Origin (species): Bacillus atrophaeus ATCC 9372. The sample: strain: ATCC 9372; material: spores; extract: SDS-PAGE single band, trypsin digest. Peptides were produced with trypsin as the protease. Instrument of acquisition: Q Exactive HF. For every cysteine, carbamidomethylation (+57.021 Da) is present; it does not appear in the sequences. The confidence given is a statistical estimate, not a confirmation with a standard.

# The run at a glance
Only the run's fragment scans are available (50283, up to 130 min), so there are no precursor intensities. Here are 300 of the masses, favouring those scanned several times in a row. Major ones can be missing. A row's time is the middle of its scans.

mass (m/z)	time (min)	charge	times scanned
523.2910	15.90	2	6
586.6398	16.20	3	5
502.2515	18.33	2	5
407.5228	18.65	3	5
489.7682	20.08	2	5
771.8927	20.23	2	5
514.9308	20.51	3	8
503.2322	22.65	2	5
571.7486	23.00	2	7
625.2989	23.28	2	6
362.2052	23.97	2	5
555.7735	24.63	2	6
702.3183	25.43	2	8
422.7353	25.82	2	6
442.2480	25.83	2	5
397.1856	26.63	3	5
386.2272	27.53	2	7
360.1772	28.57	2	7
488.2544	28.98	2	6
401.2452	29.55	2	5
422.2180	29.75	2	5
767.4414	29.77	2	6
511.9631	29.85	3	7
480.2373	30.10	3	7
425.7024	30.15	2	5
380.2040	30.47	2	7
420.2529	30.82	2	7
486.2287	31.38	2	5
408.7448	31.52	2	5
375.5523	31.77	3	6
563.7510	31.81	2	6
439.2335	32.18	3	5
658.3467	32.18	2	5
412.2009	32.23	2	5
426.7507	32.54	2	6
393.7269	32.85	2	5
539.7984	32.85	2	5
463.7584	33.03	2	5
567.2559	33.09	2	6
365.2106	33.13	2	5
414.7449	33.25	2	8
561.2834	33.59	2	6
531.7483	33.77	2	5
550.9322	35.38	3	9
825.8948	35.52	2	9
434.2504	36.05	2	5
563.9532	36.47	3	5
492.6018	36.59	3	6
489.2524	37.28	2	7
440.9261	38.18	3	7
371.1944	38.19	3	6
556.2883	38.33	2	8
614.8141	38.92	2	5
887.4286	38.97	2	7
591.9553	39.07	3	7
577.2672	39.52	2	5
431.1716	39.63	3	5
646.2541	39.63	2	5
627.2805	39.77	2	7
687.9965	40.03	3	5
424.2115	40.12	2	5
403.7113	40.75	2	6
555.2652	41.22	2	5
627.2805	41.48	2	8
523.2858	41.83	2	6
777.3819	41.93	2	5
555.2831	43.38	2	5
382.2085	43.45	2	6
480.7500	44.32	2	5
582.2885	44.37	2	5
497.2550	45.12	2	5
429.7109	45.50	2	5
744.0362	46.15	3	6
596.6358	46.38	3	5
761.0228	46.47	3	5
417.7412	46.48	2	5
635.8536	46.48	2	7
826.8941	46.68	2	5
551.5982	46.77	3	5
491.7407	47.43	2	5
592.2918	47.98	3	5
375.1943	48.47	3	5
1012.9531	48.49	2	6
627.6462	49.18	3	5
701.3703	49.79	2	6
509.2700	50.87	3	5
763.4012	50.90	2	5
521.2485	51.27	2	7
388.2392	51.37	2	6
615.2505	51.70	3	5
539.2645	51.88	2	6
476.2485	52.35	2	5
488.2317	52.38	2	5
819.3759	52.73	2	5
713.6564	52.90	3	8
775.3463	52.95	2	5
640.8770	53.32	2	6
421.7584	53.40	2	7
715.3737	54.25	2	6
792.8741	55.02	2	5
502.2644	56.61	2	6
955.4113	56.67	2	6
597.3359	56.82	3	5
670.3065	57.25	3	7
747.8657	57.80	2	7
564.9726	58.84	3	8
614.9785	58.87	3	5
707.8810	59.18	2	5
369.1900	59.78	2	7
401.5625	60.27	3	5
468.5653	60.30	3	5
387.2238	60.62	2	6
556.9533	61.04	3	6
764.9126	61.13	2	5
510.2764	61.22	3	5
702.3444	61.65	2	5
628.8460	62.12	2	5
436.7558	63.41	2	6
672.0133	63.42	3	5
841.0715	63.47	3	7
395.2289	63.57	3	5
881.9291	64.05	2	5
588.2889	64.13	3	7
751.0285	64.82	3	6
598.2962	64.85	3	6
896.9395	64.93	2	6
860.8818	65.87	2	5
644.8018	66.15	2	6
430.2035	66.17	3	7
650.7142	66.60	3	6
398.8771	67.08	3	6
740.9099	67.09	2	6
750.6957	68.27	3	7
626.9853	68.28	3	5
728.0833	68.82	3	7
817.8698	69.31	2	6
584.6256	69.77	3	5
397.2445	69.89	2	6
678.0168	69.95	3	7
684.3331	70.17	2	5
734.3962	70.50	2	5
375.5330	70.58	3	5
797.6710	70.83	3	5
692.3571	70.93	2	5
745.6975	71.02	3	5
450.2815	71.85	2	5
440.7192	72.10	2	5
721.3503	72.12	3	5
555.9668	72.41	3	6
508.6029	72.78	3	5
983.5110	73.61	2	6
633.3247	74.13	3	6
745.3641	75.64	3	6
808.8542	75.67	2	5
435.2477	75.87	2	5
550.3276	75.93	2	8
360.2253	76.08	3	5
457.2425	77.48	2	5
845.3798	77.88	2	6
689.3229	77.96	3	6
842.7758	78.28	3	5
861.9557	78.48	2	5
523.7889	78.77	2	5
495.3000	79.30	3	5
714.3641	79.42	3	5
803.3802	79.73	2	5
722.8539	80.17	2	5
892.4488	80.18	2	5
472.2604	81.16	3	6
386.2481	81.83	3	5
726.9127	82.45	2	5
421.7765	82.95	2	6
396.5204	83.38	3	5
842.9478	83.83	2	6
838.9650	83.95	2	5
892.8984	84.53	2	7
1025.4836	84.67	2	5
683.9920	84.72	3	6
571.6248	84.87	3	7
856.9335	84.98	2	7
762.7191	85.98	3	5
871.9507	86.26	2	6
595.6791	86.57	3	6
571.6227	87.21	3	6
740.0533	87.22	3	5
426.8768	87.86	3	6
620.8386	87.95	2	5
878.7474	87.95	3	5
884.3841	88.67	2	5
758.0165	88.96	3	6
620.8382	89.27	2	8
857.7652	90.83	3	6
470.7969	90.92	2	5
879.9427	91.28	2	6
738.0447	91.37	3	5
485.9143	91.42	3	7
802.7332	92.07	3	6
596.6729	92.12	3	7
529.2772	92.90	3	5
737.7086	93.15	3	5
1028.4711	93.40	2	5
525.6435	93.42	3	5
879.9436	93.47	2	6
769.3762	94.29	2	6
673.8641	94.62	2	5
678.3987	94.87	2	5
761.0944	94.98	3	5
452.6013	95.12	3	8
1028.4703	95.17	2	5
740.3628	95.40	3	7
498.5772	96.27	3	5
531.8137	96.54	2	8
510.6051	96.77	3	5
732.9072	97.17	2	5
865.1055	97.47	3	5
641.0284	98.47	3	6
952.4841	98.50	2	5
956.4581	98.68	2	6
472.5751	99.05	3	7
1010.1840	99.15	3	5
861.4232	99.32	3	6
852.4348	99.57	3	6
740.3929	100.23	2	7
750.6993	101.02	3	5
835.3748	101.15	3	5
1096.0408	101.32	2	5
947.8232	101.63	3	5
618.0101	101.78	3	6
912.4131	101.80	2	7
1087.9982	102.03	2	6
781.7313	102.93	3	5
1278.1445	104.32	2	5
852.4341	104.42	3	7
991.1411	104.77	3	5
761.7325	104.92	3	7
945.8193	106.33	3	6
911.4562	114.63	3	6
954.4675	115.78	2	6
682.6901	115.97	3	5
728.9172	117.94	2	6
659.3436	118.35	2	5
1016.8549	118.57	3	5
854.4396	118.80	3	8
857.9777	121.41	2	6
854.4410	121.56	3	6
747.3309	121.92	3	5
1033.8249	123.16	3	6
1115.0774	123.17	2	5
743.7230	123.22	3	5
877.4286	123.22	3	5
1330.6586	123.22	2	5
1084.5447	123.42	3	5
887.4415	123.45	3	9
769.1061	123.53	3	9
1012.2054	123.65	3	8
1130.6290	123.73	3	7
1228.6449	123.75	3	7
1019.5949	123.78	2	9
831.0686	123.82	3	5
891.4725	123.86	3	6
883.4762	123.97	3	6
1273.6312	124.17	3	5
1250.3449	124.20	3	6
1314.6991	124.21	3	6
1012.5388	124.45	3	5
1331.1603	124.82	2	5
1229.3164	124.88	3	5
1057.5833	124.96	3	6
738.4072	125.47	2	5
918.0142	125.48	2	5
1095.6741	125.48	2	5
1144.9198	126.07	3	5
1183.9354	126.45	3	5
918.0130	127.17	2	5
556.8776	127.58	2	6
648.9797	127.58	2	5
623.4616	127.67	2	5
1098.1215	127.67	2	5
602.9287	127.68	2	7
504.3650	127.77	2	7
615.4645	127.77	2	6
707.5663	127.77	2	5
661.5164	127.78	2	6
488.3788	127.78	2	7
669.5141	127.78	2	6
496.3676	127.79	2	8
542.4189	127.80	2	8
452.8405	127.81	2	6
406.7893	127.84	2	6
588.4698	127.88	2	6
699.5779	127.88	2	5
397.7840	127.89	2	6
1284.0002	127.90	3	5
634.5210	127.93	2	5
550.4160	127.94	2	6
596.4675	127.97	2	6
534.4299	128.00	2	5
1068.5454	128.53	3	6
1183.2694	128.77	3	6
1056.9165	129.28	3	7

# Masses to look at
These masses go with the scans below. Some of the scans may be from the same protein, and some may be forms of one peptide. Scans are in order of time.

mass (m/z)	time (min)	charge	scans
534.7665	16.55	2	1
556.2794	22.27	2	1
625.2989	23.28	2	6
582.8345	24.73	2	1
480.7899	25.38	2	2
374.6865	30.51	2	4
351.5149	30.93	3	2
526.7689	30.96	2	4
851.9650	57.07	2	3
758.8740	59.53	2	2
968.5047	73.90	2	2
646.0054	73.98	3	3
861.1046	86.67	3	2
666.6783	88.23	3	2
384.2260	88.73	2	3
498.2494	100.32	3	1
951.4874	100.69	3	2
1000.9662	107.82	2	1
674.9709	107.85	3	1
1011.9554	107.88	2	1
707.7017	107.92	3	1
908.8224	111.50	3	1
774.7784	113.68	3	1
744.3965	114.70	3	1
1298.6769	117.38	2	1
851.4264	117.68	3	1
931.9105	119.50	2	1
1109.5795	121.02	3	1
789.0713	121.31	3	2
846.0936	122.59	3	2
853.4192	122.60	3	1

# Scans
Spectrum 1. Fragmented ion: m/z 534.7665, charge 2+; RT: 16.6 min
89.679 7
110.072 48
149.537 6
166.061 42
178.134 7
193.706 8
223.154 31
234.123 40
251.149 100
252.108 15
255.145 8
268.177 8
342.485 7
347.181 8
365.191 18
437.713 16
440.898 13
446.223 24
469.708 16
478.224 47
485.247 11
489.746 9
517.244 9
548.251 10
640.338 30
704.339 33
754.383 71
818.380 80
Ion assignments: 548.251: y4+ | 704.339: y6+ | 818.380: y7+ | 478.224: y8++ | 251.149: b2+ | 365.191: b3+ | 255.145: y2-NH3+ | 640.338: y6-CH4SO+ | 754.383: y7-CH4SO+ | 446.223: y8-CH4SO++ | 469.708: y8-NH3++ | 347.181: b3-H2O+ | 223.154: a2+ | 252.108: int HN | 110.072: H immonium
Candidate peptides: {"LHNGVEM[Oxidation]PR": "99%"}
Source protein: Glyoxal/methylglyoxal reductase (BATR1942_14645, A0ABM5M157)

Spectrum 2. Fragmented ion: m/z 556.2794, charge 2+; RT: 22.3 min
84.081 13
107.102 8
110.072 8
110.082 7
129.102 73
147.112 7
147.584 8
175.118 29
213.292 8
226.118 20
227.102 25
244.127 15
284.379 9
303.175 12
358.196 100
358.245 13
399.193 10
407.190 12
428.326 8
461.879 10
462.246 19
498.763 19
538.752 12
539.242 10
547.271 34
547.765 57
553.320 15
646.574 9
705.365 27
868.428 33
Ion assignments: 175.118: y1+ | 462.246: y3+ | 705.365: y5+ | 868.428: y6+ | 498.763: y7++ | 244.127: b2+ | 407.190: b3+ | 226.118: b2-H2O+ | 227.102: b2-NH3+ | 547.271: precursor-H2O++ | 547.765: precursor-NH3++ | 84.081: K-NH3 immonium
Candidate peptides: {"DKYKDTWR": "99%"}
Source protein: Glyoxal/methylglyoxal reductase (BATR1942_14645, A0ABM5M157)

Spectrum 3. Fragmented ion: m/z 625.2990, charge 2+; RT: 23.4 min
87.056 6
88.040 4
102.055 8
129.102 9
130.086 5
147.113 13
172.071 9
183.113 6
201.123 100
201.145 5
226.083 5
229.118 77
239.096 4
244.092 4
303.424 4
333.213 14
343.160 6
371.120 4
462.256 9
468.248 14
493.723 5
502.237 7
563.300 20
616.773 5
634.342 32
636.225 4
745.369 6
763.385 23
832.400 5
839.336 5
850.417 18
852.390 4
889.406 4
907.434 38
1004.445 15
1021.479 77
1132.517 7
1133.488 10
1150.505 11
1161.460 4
Ion assignments: 147.113: y1+ | 333.213: y3+ | 462.256: y4+ | 563.300: y5+ | 634.342: y6+ | 763.385: y7+ | 850.417: y8+ | 907.434: y9+ | 1021.479: y10+ | 229.118: b2+ | 343.160: b3+ | 129.102: y1-H2O+ | 130.086: y1-NH3+ | 745.369: y7-H2O+ | 832.400: y8-H2O+ | 1004.445: y10-NH3+ | 502.237: y10-H2O++ | 1132.517: y11-H2O+ | 1133.488: y11-NH3+ | 201.123: a2+ | 172.071: int NG | 226.083: int EN-H2O | 244.092: int EN | 87.056: N immonium | 102.055: E immonium
Candidate peptides: {"VENGSEATESVK": "99%"}
Source protein: Glyoxal/methylglyoxal reductase (BATR1942_14645, A0ABM5M157)

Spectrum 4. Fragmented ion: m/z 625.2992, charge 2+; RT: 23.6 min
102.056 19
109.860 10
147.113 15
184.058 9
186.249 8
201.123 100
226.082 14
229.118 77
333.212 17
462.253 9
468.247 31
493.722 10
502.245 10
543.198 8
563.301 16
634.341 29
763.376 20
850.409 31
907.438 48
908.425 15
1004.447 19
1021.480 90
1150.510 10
Same precursor as scan 3 and at about the same time. Recurring here: that scan's y3+, y4+, y5+, y6+, y7+, y8+, y9+ and y10+.
Ion assignments: 147.113: y1+ | 333.212: y3+ | 462.253: y4+ | 563.301: y5+ | 634.341: y6+ | 763.376: y7+ | 850.409: y8+ | 907.438: y9+ | 1021.480: y10+ | 1150.510: y11+ | 229.118: b2+ | 1004.447: y10-NH3+ | 502.245: y10-H2O++ | 201.123: a2+ | 102.056: E immonium
Candidate peptides: {"VENGSEATESVK": "99%"}
Source protein: Glyoxal/methylglyoxal reductase (BATR1942_14645, A0ABM5M157)

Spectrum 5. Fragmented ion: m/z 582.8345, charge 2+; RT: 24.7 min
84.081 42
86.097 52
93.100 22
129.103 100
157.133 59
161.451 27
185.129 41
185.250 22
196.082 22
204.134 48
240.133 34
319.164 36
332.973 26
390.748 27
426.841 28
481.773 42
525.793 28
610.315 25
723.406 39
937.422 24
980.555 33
Ion assignments: 204.134: y2+ | 319.164: y3+ | 610.315: y5+ | 723.406: y6+ | 980.555: y8+ | 185.129: b2+ | 129.103: y1-H2O+ | 481.773: y8-H2O++ | 157.133: a2+ | 84.081: K-NH3 immonium | 86.097: L/I immonium
Candidate peptides: {"ALEKLYKDGK": "99%"}
Source protein: Glyoxal/methylglyoxal reductase (BATR1942_14645, A0ABM5M157)

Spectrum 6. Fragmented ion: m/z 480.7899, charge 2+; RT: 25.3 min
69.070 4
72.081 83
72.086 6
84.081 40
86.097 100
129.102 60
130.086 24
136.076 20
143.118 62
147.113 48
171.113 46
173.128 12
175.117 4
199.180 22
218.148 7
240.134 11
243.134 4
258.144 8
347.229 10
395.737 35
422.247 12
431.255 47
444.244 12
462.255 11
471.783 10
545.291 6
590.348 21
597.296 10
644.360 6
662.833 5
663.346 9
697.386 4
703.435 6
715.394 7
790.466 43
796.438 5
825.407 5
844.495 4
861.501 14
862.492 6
Ion assignments: 147.113: y1+ | 347.229: y3+ | 462.255: y4+ | 590.348: y5+ | 703.435: y6+ | 790.466: y7+ | 395.737: y7++ | 861.501: y8+ | 431.255: y8++ | 171.113: b2+ | 258.144: b3+ | 715.394: b7+ | 129.102: y1-H2O+ | 130.086: y1-NH3+ | 444.244: y4-H2O+ | 422.247: y8-H2O++ | 240.134: b3-H2O+ | 697.386: b7-H2O+ | 143.118: a2+ | 471.783: precursor-H2O++ | 72.081: V immonium | 84.081: K-NH3 immonium | 86.097: L/I immonium
Candidate peptides: {"VASLKDTVK": "99%"}
Source protein: Glyoxal/methylglyoxal reductase (BATR1942_14645, A0ABM5M157)

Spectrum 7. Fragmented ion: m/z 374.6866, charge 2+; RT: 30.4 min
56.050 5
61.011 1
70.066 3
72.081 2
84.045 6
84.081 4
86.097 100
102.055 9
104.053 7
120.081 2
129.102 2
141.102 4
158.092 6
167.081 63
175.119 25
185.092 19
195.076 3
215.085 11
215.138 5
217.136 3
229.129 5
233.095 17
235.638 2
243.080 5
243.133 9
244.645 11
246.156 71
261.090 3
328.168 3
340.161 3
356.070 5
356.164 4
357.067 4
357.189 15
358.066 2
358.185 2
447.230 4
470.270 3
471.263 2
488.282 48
Ion assignments: 243.133: b2+ | 129.102: y1-H2O+ | 102.055: a1+ | 215.138: a2+ | 84.045: E-H2O immonium | 84.081: K-NH3 immonium | 86.097: L/I immonium
Candidate peptides: {"EIAACGK": "60%"}
Source protein: Allantoinase (allB, A0ABM5M116), if the peptide is right

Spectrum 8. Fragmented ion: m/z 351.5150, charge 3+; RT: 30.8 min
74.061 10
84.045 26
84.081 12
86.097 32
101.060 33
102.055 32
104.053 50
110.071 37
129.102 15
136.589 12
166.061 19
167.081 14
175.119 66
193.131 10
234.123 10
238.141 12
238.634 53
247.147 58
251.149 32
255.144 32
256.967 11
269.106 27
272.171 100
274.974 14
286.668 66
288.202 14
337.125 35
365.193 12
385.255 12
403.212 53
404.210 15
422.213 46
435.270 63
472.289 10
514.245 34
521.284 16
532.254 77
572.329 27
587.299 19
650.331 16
Against scan 1, this peptide measures about 16.00 Da lighter. Shared peaks include that scan's b2+ and b3+. Moved by the same mass: scan 1's y4+ to 532.254.
Ion assignments: 175.119: y1+ | 272.171: y2+ | 136.589: y2++ | 403.212: y3+ | 532.254: y4+ | 251.149: b2+ | 365.193: b3+ | 422.213: b4+ | 521.284: b5+ | 650.331: b6+ | 255.144: y2-NH3+ | 514.245: y4-H2O+ | 84.045: E-H2O immonium | 86.097: L/I immonium | 102.055: E immonium | 104.053: M immonium | 110.071: H immonium
Candidate peptides: {"LHNGVEMPR": "99%"}
Source protein: Glyoxal/methylglyoxal reductase (BATR1942_14645, A0ABM5M157)

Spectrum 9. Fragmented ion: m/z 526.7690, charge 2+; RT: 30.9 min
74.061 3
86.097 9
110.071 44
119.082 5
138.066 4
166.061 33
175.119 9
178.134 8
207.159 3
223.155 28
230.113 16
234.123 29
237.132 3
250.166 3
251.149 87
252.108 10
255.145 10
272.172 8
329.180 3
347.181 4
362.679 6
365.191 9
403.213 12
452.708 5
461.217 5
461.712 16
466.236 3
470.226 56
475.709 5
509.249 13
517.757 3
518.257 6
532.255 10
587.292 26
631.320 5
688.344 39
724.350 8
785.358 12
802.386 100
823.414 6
The same neutral mass as scan 8, in a different charge state and at about the same time. Recurring here: scan 8's b2+, b3+, y1+, y2+, y3+ and y4+.
Ion assignments: 175.119: y1+ | 272.172: y2+ | 403.213: y3+ | 532.255: y4+ | 631.320: y5+ | 688.344: y6+ | 802.386: y7+ | 470.226: y8++ | 251.149: b2+ | 365.191: b3+ | 255.145: y2-NH3+ | 785.358: y7-NH3+ | 461.217: y8-H2O++ | 461.712: y8-NH3++ | 347.181: b3-H2O+ | 223.155: a2+ | 517.757: precursor-H2O++ | 518.257: precursor-NH3++ | 252.108: int HN | 86.097: L/I immonium | 110.071: H immonium
Candidate peptides: {"LHNGVEMPR": "99%"}
Source protein: Glyoxal/methylglyoxal reductase (BATR1942_14645, A0ABM5M157)

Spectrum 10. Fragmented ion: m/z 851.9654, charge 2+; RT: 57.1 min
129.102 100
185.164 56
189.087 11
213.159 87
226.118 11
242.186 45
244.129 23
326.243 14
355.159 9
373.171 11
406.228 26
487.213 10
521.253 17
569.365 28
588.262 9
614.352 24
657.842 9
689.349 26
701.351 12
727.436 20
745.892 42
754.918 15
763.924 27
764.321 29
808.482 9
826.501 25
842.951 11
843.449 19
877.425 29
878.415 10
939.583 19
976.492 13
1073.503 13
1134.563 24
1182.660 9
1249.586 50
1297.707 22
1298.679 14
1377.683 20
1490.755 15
Ion assignments: 406.228: y4+ | 521.253: y5+ | 877.425: y8+ | 976.492: y9+ | 1134.563: y11+ | 1249.586: y12+ | 1377.683: y13+ | 689.349: y13++ | 1490.755: y14+ | 745.892: y14++ | 213.159: b2+ | 326.243: b3+ | 569.365: b5+ | 727.436: b7+ | 826.501: b8+ | 939.583: b9+ | 1182.660: b11+ | 1297.707: b12+ | 763.924: b14++ | 808.482: b8-H2O+ | 754.918: b14-H2O++ | 185.164: a2+ | 842.951: precursor-H2O++ | 843.449: precursor-NH3++ | 189.087: int TS | 242.186: int LK | 244.129: int KD | 355.159: int EDK-H2O | 373.171: int EDK | 487.213: int NEDK
Candidate peptides: {"LVLKDGTVINEDKTSA": "99%"}
Source protein: ATP-dependent Clp protease ATP-binding subunit ClpX (clpX, A0ABM5LZN5)

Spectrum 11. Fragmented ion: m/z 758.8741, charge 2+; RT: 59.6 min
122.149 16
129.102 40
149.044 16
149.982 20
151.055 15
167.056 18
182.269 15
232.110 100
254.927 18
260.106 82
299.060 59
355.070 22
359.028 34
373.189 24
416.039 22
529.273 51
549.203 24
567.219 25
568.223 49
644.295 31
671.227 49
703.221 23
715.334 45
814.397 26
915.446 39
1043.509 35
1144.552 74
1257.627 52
Ion assignments: 529.273: y5+ | 644.295: y6+ | 715.334: y7+ | 814.397: y8+ | 915.446: y9+ | 1043.509: y11+ | 1144.552: y12+ | 1257.627: y13+ | 260.106: b2+ | 373.189: b3+ | 232.110: a2+
Candidate peptides: {"CVITGATVADGEAPR": "99%"}
Source protein: ATP-dependent Clp protease ATP-binding subunit ClpX (clpX, A0ABM5LZN5)

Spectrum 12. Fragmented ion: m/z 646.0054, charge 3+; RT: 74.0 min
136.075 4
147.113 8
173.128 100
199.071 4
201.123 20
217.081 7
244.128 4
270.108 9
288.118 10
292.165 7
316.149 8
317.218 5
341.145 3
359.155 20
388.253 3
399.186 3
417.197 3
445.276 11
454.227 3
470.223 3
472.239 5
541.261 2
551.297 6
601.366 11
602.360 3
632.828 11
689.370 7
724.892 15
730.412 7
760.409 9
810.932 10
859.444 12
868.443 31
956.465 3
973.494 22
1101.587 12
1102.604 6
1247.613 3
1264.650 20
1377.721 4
Ion assignments: 147.113: y1+ | 317.218: y3+ | 388.253: y4+ | 445.276: y5+ | 601.366: y7+ | 730.412: y8+ | 859.444: y9+ | 973.494: y10+ | 1101.587: y11+ | 551.297: y11++ | 1264.650: y12+ | 632.828: y12++ | 1377.721: y13+ | 689.370: y13++ | 724.892: y14++ | 760.409: y15++ | 810.932: y16++ | 868.443: y17++ | 201.123: b2+ | 316.149: b3+ | 417.197: b4+ | 956.465: y10-NH3+ | 1247.613: y12-NH3+ | 399.186: b4-H2O+ | 470.223: b5-H2O+ | 541.261: b6-H2O+ | 173.128: a2+ | 199.071: int DT-H2O | 217.081: int DT | 244.128: int TAA | 270.108: int DTA-H2O | 288.118: int DTA | 292.165: int YK | 359.155: int DTAA | 136.075: Y immonium
Candidate peptides: {"SIDTAAIYKNEEGVGAGIK": "99%"}
Source protein: Glyoxal/methylglyoxal reductase (BATR1942_14645, A0ABM5M157)

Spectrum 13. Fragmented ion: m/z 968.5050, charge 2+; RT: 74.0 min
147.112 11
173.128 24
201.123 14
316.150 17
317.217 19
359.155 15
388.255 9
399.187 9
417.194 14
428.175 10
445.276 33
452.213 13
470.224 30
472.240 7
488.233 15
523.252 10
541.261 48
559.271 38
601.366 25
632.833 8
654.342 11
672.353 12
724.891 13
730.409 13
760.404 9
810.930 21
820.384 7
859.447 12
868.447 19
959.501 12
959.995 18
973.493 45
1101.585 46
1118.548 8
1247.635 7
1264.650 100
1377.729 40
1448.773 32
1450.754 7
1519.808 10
The same neutral mass as scan 12, at another charge and at about the same time. Shared peaks include that scan's y11+, y12+, y12++, y13+, y14++, y15++, y16++ and y17++.
Ion assignments: 147.112: y1+ | 317.217: y3+ | 388.255: y4+ | 445.276: y5+ | 601.366: y7+ | 730.409: y8+ | 859.447: y9+ | 973.493: y10+ | 1101.585: y11+ | 1264.650: y12+ | 632.833: y12++ | 1377.729: y13+ | 1448.773: y14+ | 724.891: y14++ | 1519.808: y15+ | 760.404: y15++ | 810.930: y16++ | 868.447: y17++ | 201.123: b2+ | 316.150: b3+ | 417.194: b4+ | 488.233: b5+ | 559.271: b6+ | 672.353: b7+ | 1247.635: y12-NH3+ | 399.187: b4-H2O+ | 470.224: b5-H2O+ | 541.261: b6-H2O+ | 654.342: b7-H2O+ | 173.128: a2+ | 959.501: precursor-H2O++ | 959.995: precursor-NH3++ | 359.155: int DTAA
Candidate peptides: {"SIDTAAIYKNEEGVGAGIK": "99%"}
Source protein: Glyoxal/methylglyoxal reductase (BATR1942_14645, A0ABM5M157)

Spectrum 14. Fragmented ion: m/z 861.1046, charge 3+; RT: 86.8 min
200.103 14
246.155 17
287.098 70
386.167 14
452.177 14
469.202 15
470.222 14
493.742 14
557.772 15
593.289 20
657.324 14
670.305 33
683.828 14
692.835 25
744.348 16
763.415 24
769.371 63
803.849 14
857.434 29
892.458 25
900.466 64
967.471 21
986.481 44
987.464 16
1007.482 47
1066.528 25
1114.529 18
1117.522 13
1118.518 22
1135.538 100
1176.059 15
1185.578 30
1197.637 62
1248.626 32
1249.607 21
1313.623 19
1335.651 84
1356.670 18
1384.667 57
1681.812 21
Ion assignments: 900.466: y8+ | 1197.637: y11+ | 744.348: b6+ | 857.434: b7+ | 986.481: b8+ | 493.742: b8++ | 1114.529: b9+ | 557.772: b9++ | 1185.578: b10+ | 593.289: b10++ | 1313.623: b11+ | 657.324: b11++ | 1384.667: b12+ | 692.835: b12++ | 1681.812: b15+ | 1176.059: b21++ | 683.828: b12-H2O++ | 1356.670: a12+ | 470.222: int PEDK | 670.305: int PEDKEA
Candidate peptides: {"LREESELEQAQAPSIPEDKEAVL": "90%"}
Source protein: Permease IIC component (BATR1942_17245, A0ABM5M2N8)

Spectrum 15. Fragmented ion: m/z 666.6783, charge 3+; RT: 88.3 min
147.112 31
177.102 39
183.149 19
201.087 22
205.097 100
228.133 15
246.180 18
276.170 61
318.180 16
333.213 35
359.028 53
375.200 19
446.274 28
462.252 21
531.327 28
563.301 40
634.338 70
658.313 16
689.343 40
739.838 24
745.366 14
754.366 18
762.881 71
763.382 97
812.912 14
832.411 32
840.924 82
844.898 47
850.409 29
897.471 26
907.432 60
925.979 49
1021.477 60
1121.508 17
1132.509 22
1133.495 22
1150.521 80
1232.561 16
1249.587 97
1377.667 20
Compared with scan 4, this peptide measures about 748.43 Da heavier. Recurring here: that scan's y4+, y5+, y6+, y7+, y8+, y9+, y10+ and y11+.
Ion assignments: 147.112: y1+ | 246.180: y2+ | 333.213: y3+ | 462.252: y4+ | 563.301: y5+ | 634.338: y6+ | 763.382: y7+ | 850.409: y8+ | 907.432: y9+ | 1021.477: y10+ | 1150.521: y11+ | 1249.587: y12+ | 1377.667: y13+ | 689.343: y13++ | 762.881: y14++ | 840.924: y16++ | 897.471: y17++ | 925.979: y18++ | 205.097: b2+ | 318.180: b3+ | 375.200: b4+ | 745.366: y7-H2O+ | 832.411: y8-H2O+ | 1132.509: y11-H2O+ | 1133.495: y11-NH3+ | 1232.561: y12-NH3+ | 754.366: y14-NH3++ | 177.102: a2+ | 201.087: int EA | 228.133: int GLG | 276.170: int FK
Candidate peptides: {"FGLGVFKVENGSEATESVK": "99%"}
Source protein: Glyoxal/methylglyoxal reductase (BATR1942_14645, A0ABM5M157)

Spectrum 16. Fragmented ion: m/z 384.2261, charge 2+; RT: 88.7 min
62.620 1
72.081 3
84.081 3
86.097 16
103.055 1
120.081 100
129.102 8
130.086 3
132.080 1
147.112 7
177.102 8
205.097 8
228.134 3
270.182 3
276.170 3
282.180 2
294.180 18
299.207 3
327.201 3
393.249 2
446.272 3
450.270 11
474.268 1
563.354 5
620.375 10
Ion assignments: 147.112: y1+ | 294.180: y2+ | 393.249: y3+ | 450.270: y4+ | 563.354: y5+ | 282.180: y5++ | 620.375: y6+ | 205.097: b2+ | 474.268: b5+ | 129.102: y1-H2O+ | 130.086: y1-NH3+ | 276.170: y2-H2O+ | 177.102: a2+ | 446.272: a5+ | 228.134: int GLG | 270.182: int LGV | 327.201: int GLGV | 72.081: V immonium | 84.081: K-NH3 immonium | 86.097: L/I immonium | 120.081: F immonium
Candidate peptides: {"FGLGVFK": "50%", "FGIGVFK": "50%"}
Mass alone cannot separate the I and L versions.
Source protein: Glyoxal/methylglyoxal reductase (BATR1942_14645, A0ABM5M157)

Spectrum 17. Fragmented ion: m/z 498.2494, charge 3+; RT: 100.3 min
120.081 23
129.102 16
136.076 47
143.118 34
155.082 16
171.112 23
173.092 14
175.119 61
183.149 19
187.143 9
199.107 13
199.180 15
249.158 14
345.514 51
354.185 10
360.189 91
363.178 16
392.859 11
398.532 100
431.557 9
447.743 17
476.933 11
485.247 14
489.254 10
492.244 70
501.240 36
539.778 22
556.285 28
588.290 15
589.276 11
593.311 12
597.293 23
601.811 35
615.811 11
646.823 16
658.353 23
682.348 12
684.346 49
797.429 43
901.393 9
Ion assignments: nothing assigned
Candidate peptides: no peptide assigned

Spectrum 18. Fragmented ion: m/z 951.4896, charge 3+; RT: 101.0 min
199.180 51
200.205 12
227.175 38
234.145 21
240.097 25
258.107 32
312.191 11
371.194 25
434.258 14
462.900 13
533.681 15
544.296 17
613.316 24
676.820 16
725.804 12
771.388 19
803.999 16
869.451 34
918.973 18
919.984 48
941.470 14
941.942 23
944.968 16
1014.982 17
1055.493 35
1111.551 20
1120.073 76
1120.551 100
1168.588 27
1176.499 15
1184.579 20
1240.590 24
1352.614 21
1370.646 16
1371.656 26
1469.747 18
Ion assignments: nothing assigned
Candidate peptides: no reliable match

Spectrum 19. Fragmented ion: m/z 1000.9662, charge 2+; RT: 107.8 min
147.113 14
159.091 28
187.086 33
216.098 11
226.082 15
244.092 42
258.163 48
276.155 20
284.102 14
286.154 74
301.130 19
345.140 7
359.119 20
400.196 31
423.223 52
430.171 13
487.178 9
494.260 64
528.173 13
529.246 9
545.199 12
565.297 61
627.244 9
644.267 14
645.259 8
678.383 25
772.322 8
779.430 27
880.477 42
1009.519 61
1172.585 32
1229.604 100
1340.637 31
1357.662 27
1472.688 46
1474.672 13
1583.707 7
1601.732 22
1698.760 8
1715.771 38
Ion assignments: 147.113: y1+ | 276.155: y2+ | 423.223: y3+ | 494.260: y4+ | 565.297: y5+ | 678.383: y6+ | 779.430: y7+ | 880.477: y8+ | 1009.519: y9+ | 1172.585: y10+ | 1229.604: y11+ | 1357.662: y12+ | 1472.688: y13+ | 1601.732: y14+ | 1715.771: y15+ | 286.154: b2+ | 400.196: b3+ | 644.267: b5+ | 772.322: b6+ | 1340.637: y12-NH3+ | 1583.707: y14-H2O+ | 1698.760: y15-NH3+ | 627.244: b5-NH3+ | 258.163: a2+ | 216.098: int NE-CO | 226.082: int NE-H2O | 244.092: int NE | 301.130: int WN | 359.119: int NED | 430.171: int WNE | 487.178: int NEDQ | 545.199: int WNED | 159.091: W immonium
Candidate peptides: {"VWNEDQGYETTLAAFEK": "99%"}
Source protein: Glyoxal/methylglyoxal reductase (BATR1942_14645, A0ABM5M157)

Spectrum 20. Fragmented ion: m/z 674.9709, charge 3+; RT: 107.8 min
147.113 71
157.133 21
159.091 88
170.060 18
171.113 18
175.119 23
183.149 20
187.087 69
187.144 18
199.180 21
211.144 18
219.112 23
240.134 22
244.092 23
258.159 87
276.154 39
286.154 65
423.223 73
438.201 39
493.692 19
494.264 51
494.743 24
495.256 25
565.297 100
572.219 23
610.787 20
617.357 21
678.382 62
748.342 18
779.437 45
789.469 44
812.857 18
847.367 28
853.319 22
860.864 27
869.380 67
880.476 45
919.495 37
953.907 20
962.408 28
Compared with scan 19, the neutral mass is about 21.97 Da heavier. Recurring here: that scan's y1+, y2+, y3+, y4+, y5+, y6+, y7+ and y8+.
Ion assignments: 147.113: y1+ | 276.154: y2+ | 423.223: y3+ | 494.264: y4+ | 565.297: y5+ | 678.382: y6+ | 779.437: y7+ | 880.476: y8+ | 869.380: y15++ | 286.154: b2+ | 860.864: y15-NH3++ | 953.907: y16-NH3++ | 258.159: a2+ | 219.112: int AF | 244.092: int DQ | 159.091: W immonium
Candidate peptides: {"VWNEDQGYETTLAAFEK with a sodium ion in place of a proton (+21.982 Da); the site is not settled": "90%"}
Source protein: Glyoxal/methylglyoxal reductase (BATR1942_14645, A0ABM5M157)

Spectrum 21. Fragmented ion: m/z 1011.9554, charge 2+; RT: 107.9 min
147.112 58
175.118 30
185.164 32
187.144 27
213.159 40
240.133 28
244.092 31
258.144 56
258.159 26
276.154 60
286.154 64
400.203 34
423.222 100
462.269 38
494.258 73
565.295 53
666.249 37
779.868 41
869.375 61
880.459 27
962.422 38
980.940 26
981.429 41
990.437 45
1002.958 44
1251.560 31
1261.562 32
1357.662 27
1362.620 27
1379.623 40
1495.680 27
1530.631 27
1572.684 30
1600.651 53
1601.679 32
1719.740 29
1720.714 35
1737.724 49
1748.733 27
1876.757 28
The same neutral mass as scan 20, at another charge and at about the same time. The peaks in common include that scan's b2+, y1+, y2+, y3+, y4+, y5+ and y15++.
Ion assignments: 147.112: y1+ | 276.154: y2+ | 423.222: y3+ | 494.258: y4+ | 565.295: y5+ | 1357.662: y12+ | 1737.724: y15+ | 869.375: y15++ | 962.422: y16++ | 286.154: b2+ | 400.203: b3+ | 666.249: b5+ | 258.144: y2-H2O+ | 1719.740: y15-H2O+ | 1720.714: y15-NH3+ | 258.159: a2+ | 1002.958: precursor-H2O++ | 244.092: int DQ
Candidate peptides: {"VWNEDQGYETTLAAFEK with a sodium ion in place of a proton (+21.982 Da) (unlocalised)": "90%"}
Source protein: Glyoxal/methylglyoxal reductase (BATR1942_14645, A0ABM5M157)

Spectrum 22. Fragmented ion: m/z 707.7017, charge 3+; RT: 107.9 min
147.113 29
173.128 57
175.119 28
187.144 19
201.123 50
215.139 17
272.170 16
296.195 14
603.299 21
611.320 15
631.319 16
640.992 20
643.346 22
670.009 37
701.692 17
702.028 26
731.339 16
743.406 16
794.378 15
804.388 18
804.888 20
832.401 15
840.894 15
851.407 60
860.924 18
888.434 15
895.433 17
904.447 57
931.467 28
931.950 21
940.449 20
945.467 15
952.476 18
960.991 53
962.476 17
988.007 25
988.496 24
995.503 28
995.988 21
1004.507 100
Ion assignments: nothing assigned
Candidate peptides: none found

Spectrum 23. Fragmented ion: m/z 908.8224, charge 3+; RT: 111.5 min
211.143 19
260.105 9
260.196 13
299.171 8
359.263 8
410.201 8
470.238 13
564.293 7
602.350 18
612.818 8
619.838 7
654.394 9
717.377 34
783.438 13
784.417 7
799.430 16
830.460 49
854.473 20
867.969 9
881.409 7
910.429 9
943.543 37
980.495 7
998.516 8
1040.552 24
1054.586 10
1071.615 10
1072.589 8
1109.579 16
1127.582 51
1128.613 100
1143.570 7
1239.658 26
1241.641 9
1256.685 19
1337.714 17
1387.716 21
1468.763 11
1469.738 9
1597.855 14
Ion assignments: 260.196: y2+ | 359.263: y3+ | 602.350: y5+ | 717.377: y6+ | 830.460: y7+ | 943.543: y8+ | 1071.615: y9+ | 1128.613: y10+ | 1256.685: y11+ | 1387.716: y12+ | 1597.855: y14+ | 799.430: y14++ | 654.394: b6+ | 783.438: b7+ | 854.473: b8+ | 1040.552: b9+ | 1127.582: b10+ | 564.293: b10++ | 612.818: b11++ | 1337.714: b12+ | 1468.763: b13+ | 1054.586: y9-NH3+ | 1239.658: y11-NH3+ | 619.838: y11-H2O++ | 1109.579: b10-H2O+ | 211.143: int PL | 260.105: int MQ | 299.171: int QGI | 470.238: int PLMQ
Candidate peptides: {"KQGIQVEAWSPLMQGQLLDNEVLK": "99%"}
Source protein: Glyoxal/methylglyoxal reductase (BATR1942_14645, A0ABM5M157)

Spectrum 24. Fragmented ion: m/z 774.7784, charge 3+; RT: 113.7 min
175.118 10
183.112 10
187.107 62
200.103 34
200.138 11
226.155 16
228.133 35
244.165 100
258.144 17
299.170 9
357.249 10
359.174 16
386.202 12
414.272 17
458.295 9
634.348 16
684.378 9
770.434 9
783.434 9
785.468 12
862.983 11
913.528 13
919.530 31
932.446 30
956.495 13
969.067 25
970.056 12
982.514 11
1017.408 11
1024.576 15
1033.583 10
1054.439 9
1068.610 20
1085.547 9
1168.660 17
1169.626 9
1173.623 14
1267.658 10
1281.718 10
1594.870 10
Ion assignments: 244.165: y2+ | 357.249: y3+ | 458.295: y4+ | 785.468: y7+ | 913.528: y8+ | 862.983: y14++ | 919.530: y15++ | 969.067: y16++ | 1068.610: y18++ | 187.107: b2+ | 258.144: b3+ | 386.202: b4+ | 1168.660: b10+ | 1281.718: b11+ | 226.155: y2-H2O+ | 1024.576: y9-NH3+ | 1594.870: y13-NH3+ | 200.103: int AQ | 200.138: int QV-CO | 228.133: int QV | 299.170: int VAQ
Candidate peptides: {"SVAQVILRWDLQQDVITIPK": "99%"}
Source protein: Glyoxal/methylglyoxal reductase (BATR1942_14645, A0ABM5M157)

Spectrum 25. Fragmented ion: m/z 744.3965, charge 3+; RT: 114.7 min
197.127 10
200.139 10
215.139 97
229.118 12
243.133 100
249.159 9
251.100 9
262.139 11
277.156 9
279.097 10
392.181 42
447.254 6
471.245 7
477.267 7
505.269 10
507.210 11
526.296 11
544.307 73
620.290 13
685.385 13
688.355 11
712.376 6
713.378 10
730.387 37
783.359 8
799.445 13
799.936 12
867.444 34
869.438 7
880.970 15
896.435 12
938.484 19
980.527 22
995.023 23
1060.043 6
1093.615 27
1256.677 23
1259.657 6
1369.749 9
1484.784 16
Ion assignments: 262.139: y2+ | 447.254: y4+ | 544.307: y5+ | 730.387: y6+ | 867.444: y7+ | 980.527: y8+ | 1093.615: y9+ | 1256.677: y10+ | 1369.749: y11+ | 685.385: y11++ | 1484.784: y12+ | 799.445: y13++ | 880.970: y14++ | 938.484: y15++ | 995.023: y16++ | 243.133: b2+ | 471.245: b4+ | 526.296: y5-H2O+ | 712.376: y6-H2O+ | 215.139: a2+ | 229.118: int LD | 249.159: int YL-CO | 251.100: int DY-CO | 277.156: int YL | 279.097: int DY | 392.181: int LDY | 507.210: int DYLD
Candidate peptides: {"LELDYLDLYLIHWPGKDK": "99%"}
Source protein: Glyoxal/methylglyoxal reductase (BATR1942_14645, A0ABM5M157)

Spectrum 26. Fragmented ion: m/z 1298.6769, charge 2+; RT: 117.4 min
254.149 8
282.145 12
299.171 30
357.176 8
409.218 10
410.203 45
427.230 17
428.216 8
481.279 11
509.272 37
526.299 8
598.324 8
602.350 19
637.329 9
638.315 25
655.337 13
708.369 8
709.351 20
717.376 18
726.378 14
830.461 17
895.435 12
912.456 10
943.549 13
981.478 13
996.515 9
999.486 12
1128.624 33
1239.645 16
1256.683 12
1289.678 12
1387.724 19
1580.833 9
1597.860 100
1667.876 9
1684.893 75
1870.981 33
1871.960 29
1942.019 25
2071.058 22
Compared with scan 23, the neutral mass is about 128.11 Da lighter. The peaks in common include that scan's y5+, y6+, y7+, y8+, y10+, y11+, y12+ and y14+. Moved by the same mass: scan 23's b6+ to 526.299 (b5+ here), b7+ to 655.337 (b6+ here), b8+ to 726.378 (b7+ here), b9+ to 912.456 (b8+ here), b10+ to 999.486 (b9+ here).
Ion assignments: 602.350: y5+ | 717.376: y6+ | 830.461: y7+ | 943.549: y8+ | 1128.624: y10+ | 1256.683: y11+ | 1387.724: y12+ | 1597.860: y14+ | 1684.893: y15+ | 1870.981: y16+ | 1942.019: y17+ | 2071.058: y18+ | 299.171: b3+ | 427.230: b4+ | 526.299: b5+ | 655.337: b6+ | 726.378: b7+ | 912.456: b8+ | 999.486: b9+ | 1580.833: y14-NH3+ | 1667.876: y15-NH3+ | 282.145: b3-NH3+ | 409.218: b4-H2O+ | 410.203: b4-NH3+ | 509.272: b5-NH3+ | 637.329: b6-H2O+ | 638.315: b6-NH3+ | 708.369: b7-H2O+ | 709.351: b7-NH3+ | 895.435: b8-NH3+ | 981.478: b9-H2O+ | 1289.678: precursor-H2O++ | 357.176: int QVE | 428.216: int QVEA
Candidate peptides: {"QGIQVEAWSPLMQGQLLDNEVLK": "99%"}
Source protein: Glyoxal/methylglyoxal reductase (BATR1942_14645, A0ABM5M157)

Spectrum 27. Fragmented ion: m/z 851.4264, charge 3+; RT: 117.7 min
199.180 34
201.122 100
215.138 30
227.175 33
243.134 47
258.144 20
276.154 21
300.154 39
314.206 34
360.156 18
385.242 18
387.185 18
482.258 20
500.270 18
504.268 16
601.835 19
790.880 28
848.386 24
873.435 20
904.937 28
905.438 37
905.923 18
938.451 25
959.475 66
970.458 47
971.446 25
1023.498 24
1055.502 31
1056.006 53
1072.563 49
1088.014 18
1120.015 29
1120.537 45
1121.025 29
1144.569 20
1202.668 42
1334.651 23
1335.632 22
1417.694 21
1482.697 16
Ion assignments: 276.154: y2+ | 504.268: y4+ | 959.475: y8+ | 1072.563: y9+ | 1334.651: y11+ | 790.880: y13++ | 848.386: y14++ | 904.937: y15++ | 970.458: y16++ | 1055.502: y18++ | 201.122: b2+ | 314.206: b3+ | 500.270: b5+ | 258.144: y2-H2O+ | 1417.694: y12-CH4SO+ | 938.451: y16-CH4SO++ | 482.258: b5-H2O+ | 199.180: int II-CO | 215.138: int IE-CO | 227.175: int II | 243.134: int IE | 300.154: int IEG | 360.156: int MLD | 905.438: y15++ isotope | 1056.006: y18++ isotope
Candidate peptides: {"SIIEGIMLDVM[Oxidation]FDLPSRDDIEK": "99%"}
Source protein: ATP-dependent Clp protease ATP-binding subunit ClpX (clpX, A0ABM5LZN5)

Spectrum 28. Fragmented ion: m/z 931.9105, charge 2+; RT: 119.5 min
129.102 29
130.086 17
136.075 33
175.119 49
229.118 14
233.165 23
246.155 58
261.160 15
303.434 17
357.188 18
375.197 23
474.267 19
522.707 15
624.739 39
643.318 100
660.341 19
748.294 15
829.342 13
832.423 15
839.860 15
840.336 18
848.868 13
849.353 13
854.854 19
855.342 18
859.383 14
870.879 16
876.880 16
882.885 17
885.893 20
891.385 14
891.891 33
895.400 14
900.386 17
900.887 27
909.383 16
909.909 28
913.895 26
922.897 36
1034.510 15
Ion assignments: nothing assigned
Candidate peptides: unassigned

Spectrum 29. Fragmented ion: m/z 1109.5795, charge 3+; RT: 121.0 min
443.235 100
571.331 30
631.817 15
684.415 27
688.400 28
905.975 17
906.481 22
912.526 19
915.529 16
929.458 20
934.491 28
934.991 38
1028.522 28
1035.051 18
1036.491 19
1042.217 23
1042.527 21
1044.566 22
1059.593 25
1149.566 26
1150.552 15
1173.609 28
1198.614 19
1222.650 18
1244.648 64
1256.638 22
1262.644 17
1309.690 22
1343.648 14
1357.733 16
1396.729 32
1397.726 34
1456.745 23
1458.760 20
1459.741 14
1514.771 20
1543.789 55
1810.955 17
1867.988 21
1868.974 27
Ion assignments: nothing assigned
Candidate peptides: unassigned

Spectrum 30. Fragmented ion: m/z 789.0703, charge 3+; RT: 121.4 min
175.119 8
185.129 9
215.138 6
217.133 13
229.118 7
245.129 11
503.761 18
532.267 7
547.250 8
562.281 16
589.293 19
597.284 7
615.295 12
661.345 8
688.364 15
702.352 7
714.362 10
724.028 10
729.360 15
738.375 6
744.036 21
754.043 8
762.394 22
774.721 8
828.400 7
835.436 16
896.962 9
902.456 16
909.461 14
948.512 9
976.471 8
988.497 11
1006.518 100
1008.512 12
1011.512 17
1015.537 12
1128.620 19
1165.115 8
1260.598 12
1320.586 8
Ion assignments: nothing assigned
Candidate peptides: unidentified

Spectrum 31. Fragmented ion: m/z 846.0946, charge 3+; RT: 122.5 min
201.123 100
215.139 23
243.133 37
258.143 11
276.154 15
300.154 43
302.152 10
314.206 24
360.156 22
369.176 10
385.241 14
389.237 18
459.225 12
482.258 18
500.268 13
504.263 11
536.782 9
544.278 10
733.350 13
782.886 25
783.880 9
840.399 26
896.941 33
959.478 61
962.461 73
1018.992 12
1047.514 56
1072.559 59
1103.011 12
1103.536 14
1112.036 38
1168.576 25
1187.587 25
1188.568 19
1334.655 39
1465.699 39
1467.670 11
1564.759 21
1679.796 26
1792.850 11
Relative to scan 27, the neutral mass is about 16.00 Da lighter. Shared peaks include that scan's b2+, b3+, b5+, y2+, y4+, y8+, y9+ and y11+. Moved by the same mass, divided by the ion's charge: that scan's y13++ to 782.886, y14++ to 840.399, y15++ to 896.941, y16++ to 962.461, y18++ to 1047.514.
Ion assignments: 276.154: y2+ | 389.237: y3+ | 504.263: y4+ | 959.478: y8+ | 1072.559: y9+ | 536.782: y9++ | 1187.587: y10+ | 1334.655: y11+ | 1465.699: y12+ | 733.350: y12++ | 1564.759: y13+ | 782.886: y13++ | 1679.796: y14+ | 840.399: y14++ | 896.941: y15++ | 962.461: y16++ | 1018.992: y17++ | 1047.514: y18++ | 1112.036: y19++ | 1168.576: y20++ | 201.123: b2+ | 314.206: b3+ | 500.268: b5+ | 258.143: y2-H2O+ | 482.258: b5-H2O+ | 215.139: int IE-CO | 243.133: int IE | 300.154: int IEG | 302.152: int GIM | 360.156: int MLD | 459.225: int MLDV
Candidate peptides: {"SIIEGIMLDVMFDLPSRDDIEK": "99%"}
Source protein: ATP-dependent Clp protease ATP-binding subunit ClpX (clpX, A0ABM5LZN5)

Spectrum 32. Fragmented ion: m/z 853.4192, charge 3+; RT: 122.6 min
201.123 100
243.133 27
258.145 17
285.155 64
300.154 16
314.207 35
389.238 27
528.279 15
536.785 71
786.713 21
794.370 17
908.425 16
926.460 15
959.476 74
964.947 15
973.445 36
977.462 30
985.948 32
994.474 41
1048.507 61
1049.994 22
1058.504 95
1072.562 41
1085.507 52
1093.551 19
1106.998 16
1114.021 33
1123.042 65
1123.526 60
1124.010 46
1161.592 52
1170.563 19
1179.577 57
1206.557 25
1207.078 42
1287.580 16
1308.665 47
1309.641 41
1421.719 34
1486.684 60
Ion assignments: 389.238: y3+ | 959.476: y8+ | 1072.562: y9+ | 536.785: y9++ | 973.445: y16++ | 1058.504: y18++ | 1179.577: y20++ | 786.713: y20+++ | 201.123: b2+ | 314.207: b3+ | 994.474: b9+ | 1093.551: b10+ | 1486.684: b13+ | 1085.507: b19++ | 1206.557: b21++ | 258.145: y2-H2O+ | 1170.563: y10-NH3+ | 964.947: y16-NH3++ | 1049.994: y18-NH3++ | 1114.021: y19-H2O++ | 243.133: int IE | 300.154: int IEG
Candidate peptides: {"SIIEGIMLDVMFDLPSRDDIEK with a sodium ion in place of a proton (+21.982 Da) (unlocalised)": "40%"}
Source protein: ATP-dependent Clp protease ATP-binding subunit ClpX (clpX, A0ABM5LZN5), if the peptide is right

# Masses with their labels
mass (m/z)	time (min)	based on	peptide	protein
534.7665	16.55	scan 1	LHNGVEM[Oxidation]PR	Glyoxal/methylglyoxal reductase (A0ABM5M157)
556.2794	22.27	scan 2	DKYKDTWR	Glyoxal/methylglyoxal reductase (A0ABM5M157)
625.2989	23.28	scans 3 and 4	VENGSEATESVK	Glyoxal/methylglyoxal reductase (A0ABM5M157)
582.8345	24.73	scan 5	ALEKLYKDGK	Glyoxal/methylglyoxal reductase (A0ABM5M157)
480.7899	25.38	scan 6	VASLKDTVK	Glyoxal/methylglyoxal reductase (A0ABM5M157)
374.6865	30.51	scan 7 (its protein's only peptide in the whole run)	EIAACGK (uncertain)	allB, if the peptide is right (rests on one peptide)
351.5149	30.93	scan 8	LHNGVEMPR	Glyoxal/methylglyoxal reductase (A0ABM5M157)
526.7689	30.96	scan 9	LHNGVEMPR	Glyoxal/methylglyoxal reductase (A0ABM5M157)
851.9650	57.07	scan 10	LVLKDGTVINEDKTSA	clpX
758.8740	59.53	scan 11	CVITGATVADGEAPR	clpX
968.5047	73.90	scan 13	SIDTAAIYKNEEGVGAGIK	Glyoxal/methylglyoxal reductase (A0ABM5M157)
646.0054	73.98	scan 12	SIDTAAIYKNEEGVGAGIK	Glyoxal/methylglyoxal reductase (A0ABM5M157)
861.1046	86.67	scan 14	LREESELEQAQAPSIPEDKEAVL	Permease IIC component (A0ABM5M2N8)
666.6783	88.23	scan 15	FGLGVFKVENGSEATESVK	Glyoxal/methylglyoxal reductase (A0ABM5M157)
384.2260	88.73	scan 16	FGLGVFK (I or L uncertain)	Glyoxal/methylglyoxal reductase (A0ABM5M157)
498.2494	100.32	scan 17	no label	-
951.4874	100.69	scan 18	no label	-
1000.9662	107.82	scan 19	VWNEDQGYETTLAAFEK	Glyoxal/methylglyoxal reductase (A0ABM5M157)
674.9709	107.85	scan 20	VWNEDQGYETTLAAFEK with a sodium ion in place of a proton (+21.982 Da); the site is not settled	Glyoxal/methylglyoxal reductase (A0ABM5M157)
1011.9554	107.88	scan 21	VWNEDQGYETTLAAFEK, carrying a sodium ion in place of a proton (+21.982 Da) at an undetermined site	Glyoxal/methylglyoxal reductase (A0ABM5M157)
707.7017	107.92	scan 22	no label	-
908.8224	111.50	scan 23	KQGIQVEAWSPLMQGQLLDNEVLK	Glyoxal/methylglyoxal reductase (A0ABM5M157)
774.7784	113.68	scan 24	SVAQVILRWDLQQDVITIPK	Glyoxal/methylglyoxal reductase (A0ABM5M157)
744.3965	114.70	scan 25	LELDYLDLYLIHWPGKDK	Glyoxal/methylglyoxal reductase (A0ABM5M157)
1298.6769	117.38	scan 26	QGIQVEAWSPLMQGQLLDNEVLK	Glyoxal/methylglyoxal reductase (A0ABM5M157)
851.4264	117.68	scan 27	SIIEGIMLDVM[Oxidation]FDLPSRDDIEK	clpX
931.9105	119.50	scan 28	no label	-
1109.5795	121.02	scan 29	no label	-
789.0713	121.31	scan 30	no label	-
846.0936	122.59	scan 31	SIIEGIMLDVMFDLPSRDDIEK	clpX
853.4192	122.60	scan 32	SIIEGIMLDVMFDLPSRDDIEK with a sodium ion in place of a proton (+21.982 Da) (unlocalised) (only a guess)	clpX, if the peptide is right

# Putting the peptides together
- Scans 1, 2, 3, 4, 5, 6, 8, 9, 12, 13, 15, 16, 19, 20, 21, 23, 24, 25 and 26: 13 peptides of Glyoxal/methylglyoxal reductase (BATR1942_14645, A0ABM5M157). These scans cover residues 2-38, 47-65, 80-96, 101-134, 181-204 and 213-232 of its 276 residues.
- Scans 10, 11, 27 and 31: 3 peptides of ATP-dependent Clp protease ATP-binding subunit ClpX (clpX, A0ABM5LZN5). These scans cover residues 368-420 of its 420 residues. Scan 32 may belong here too.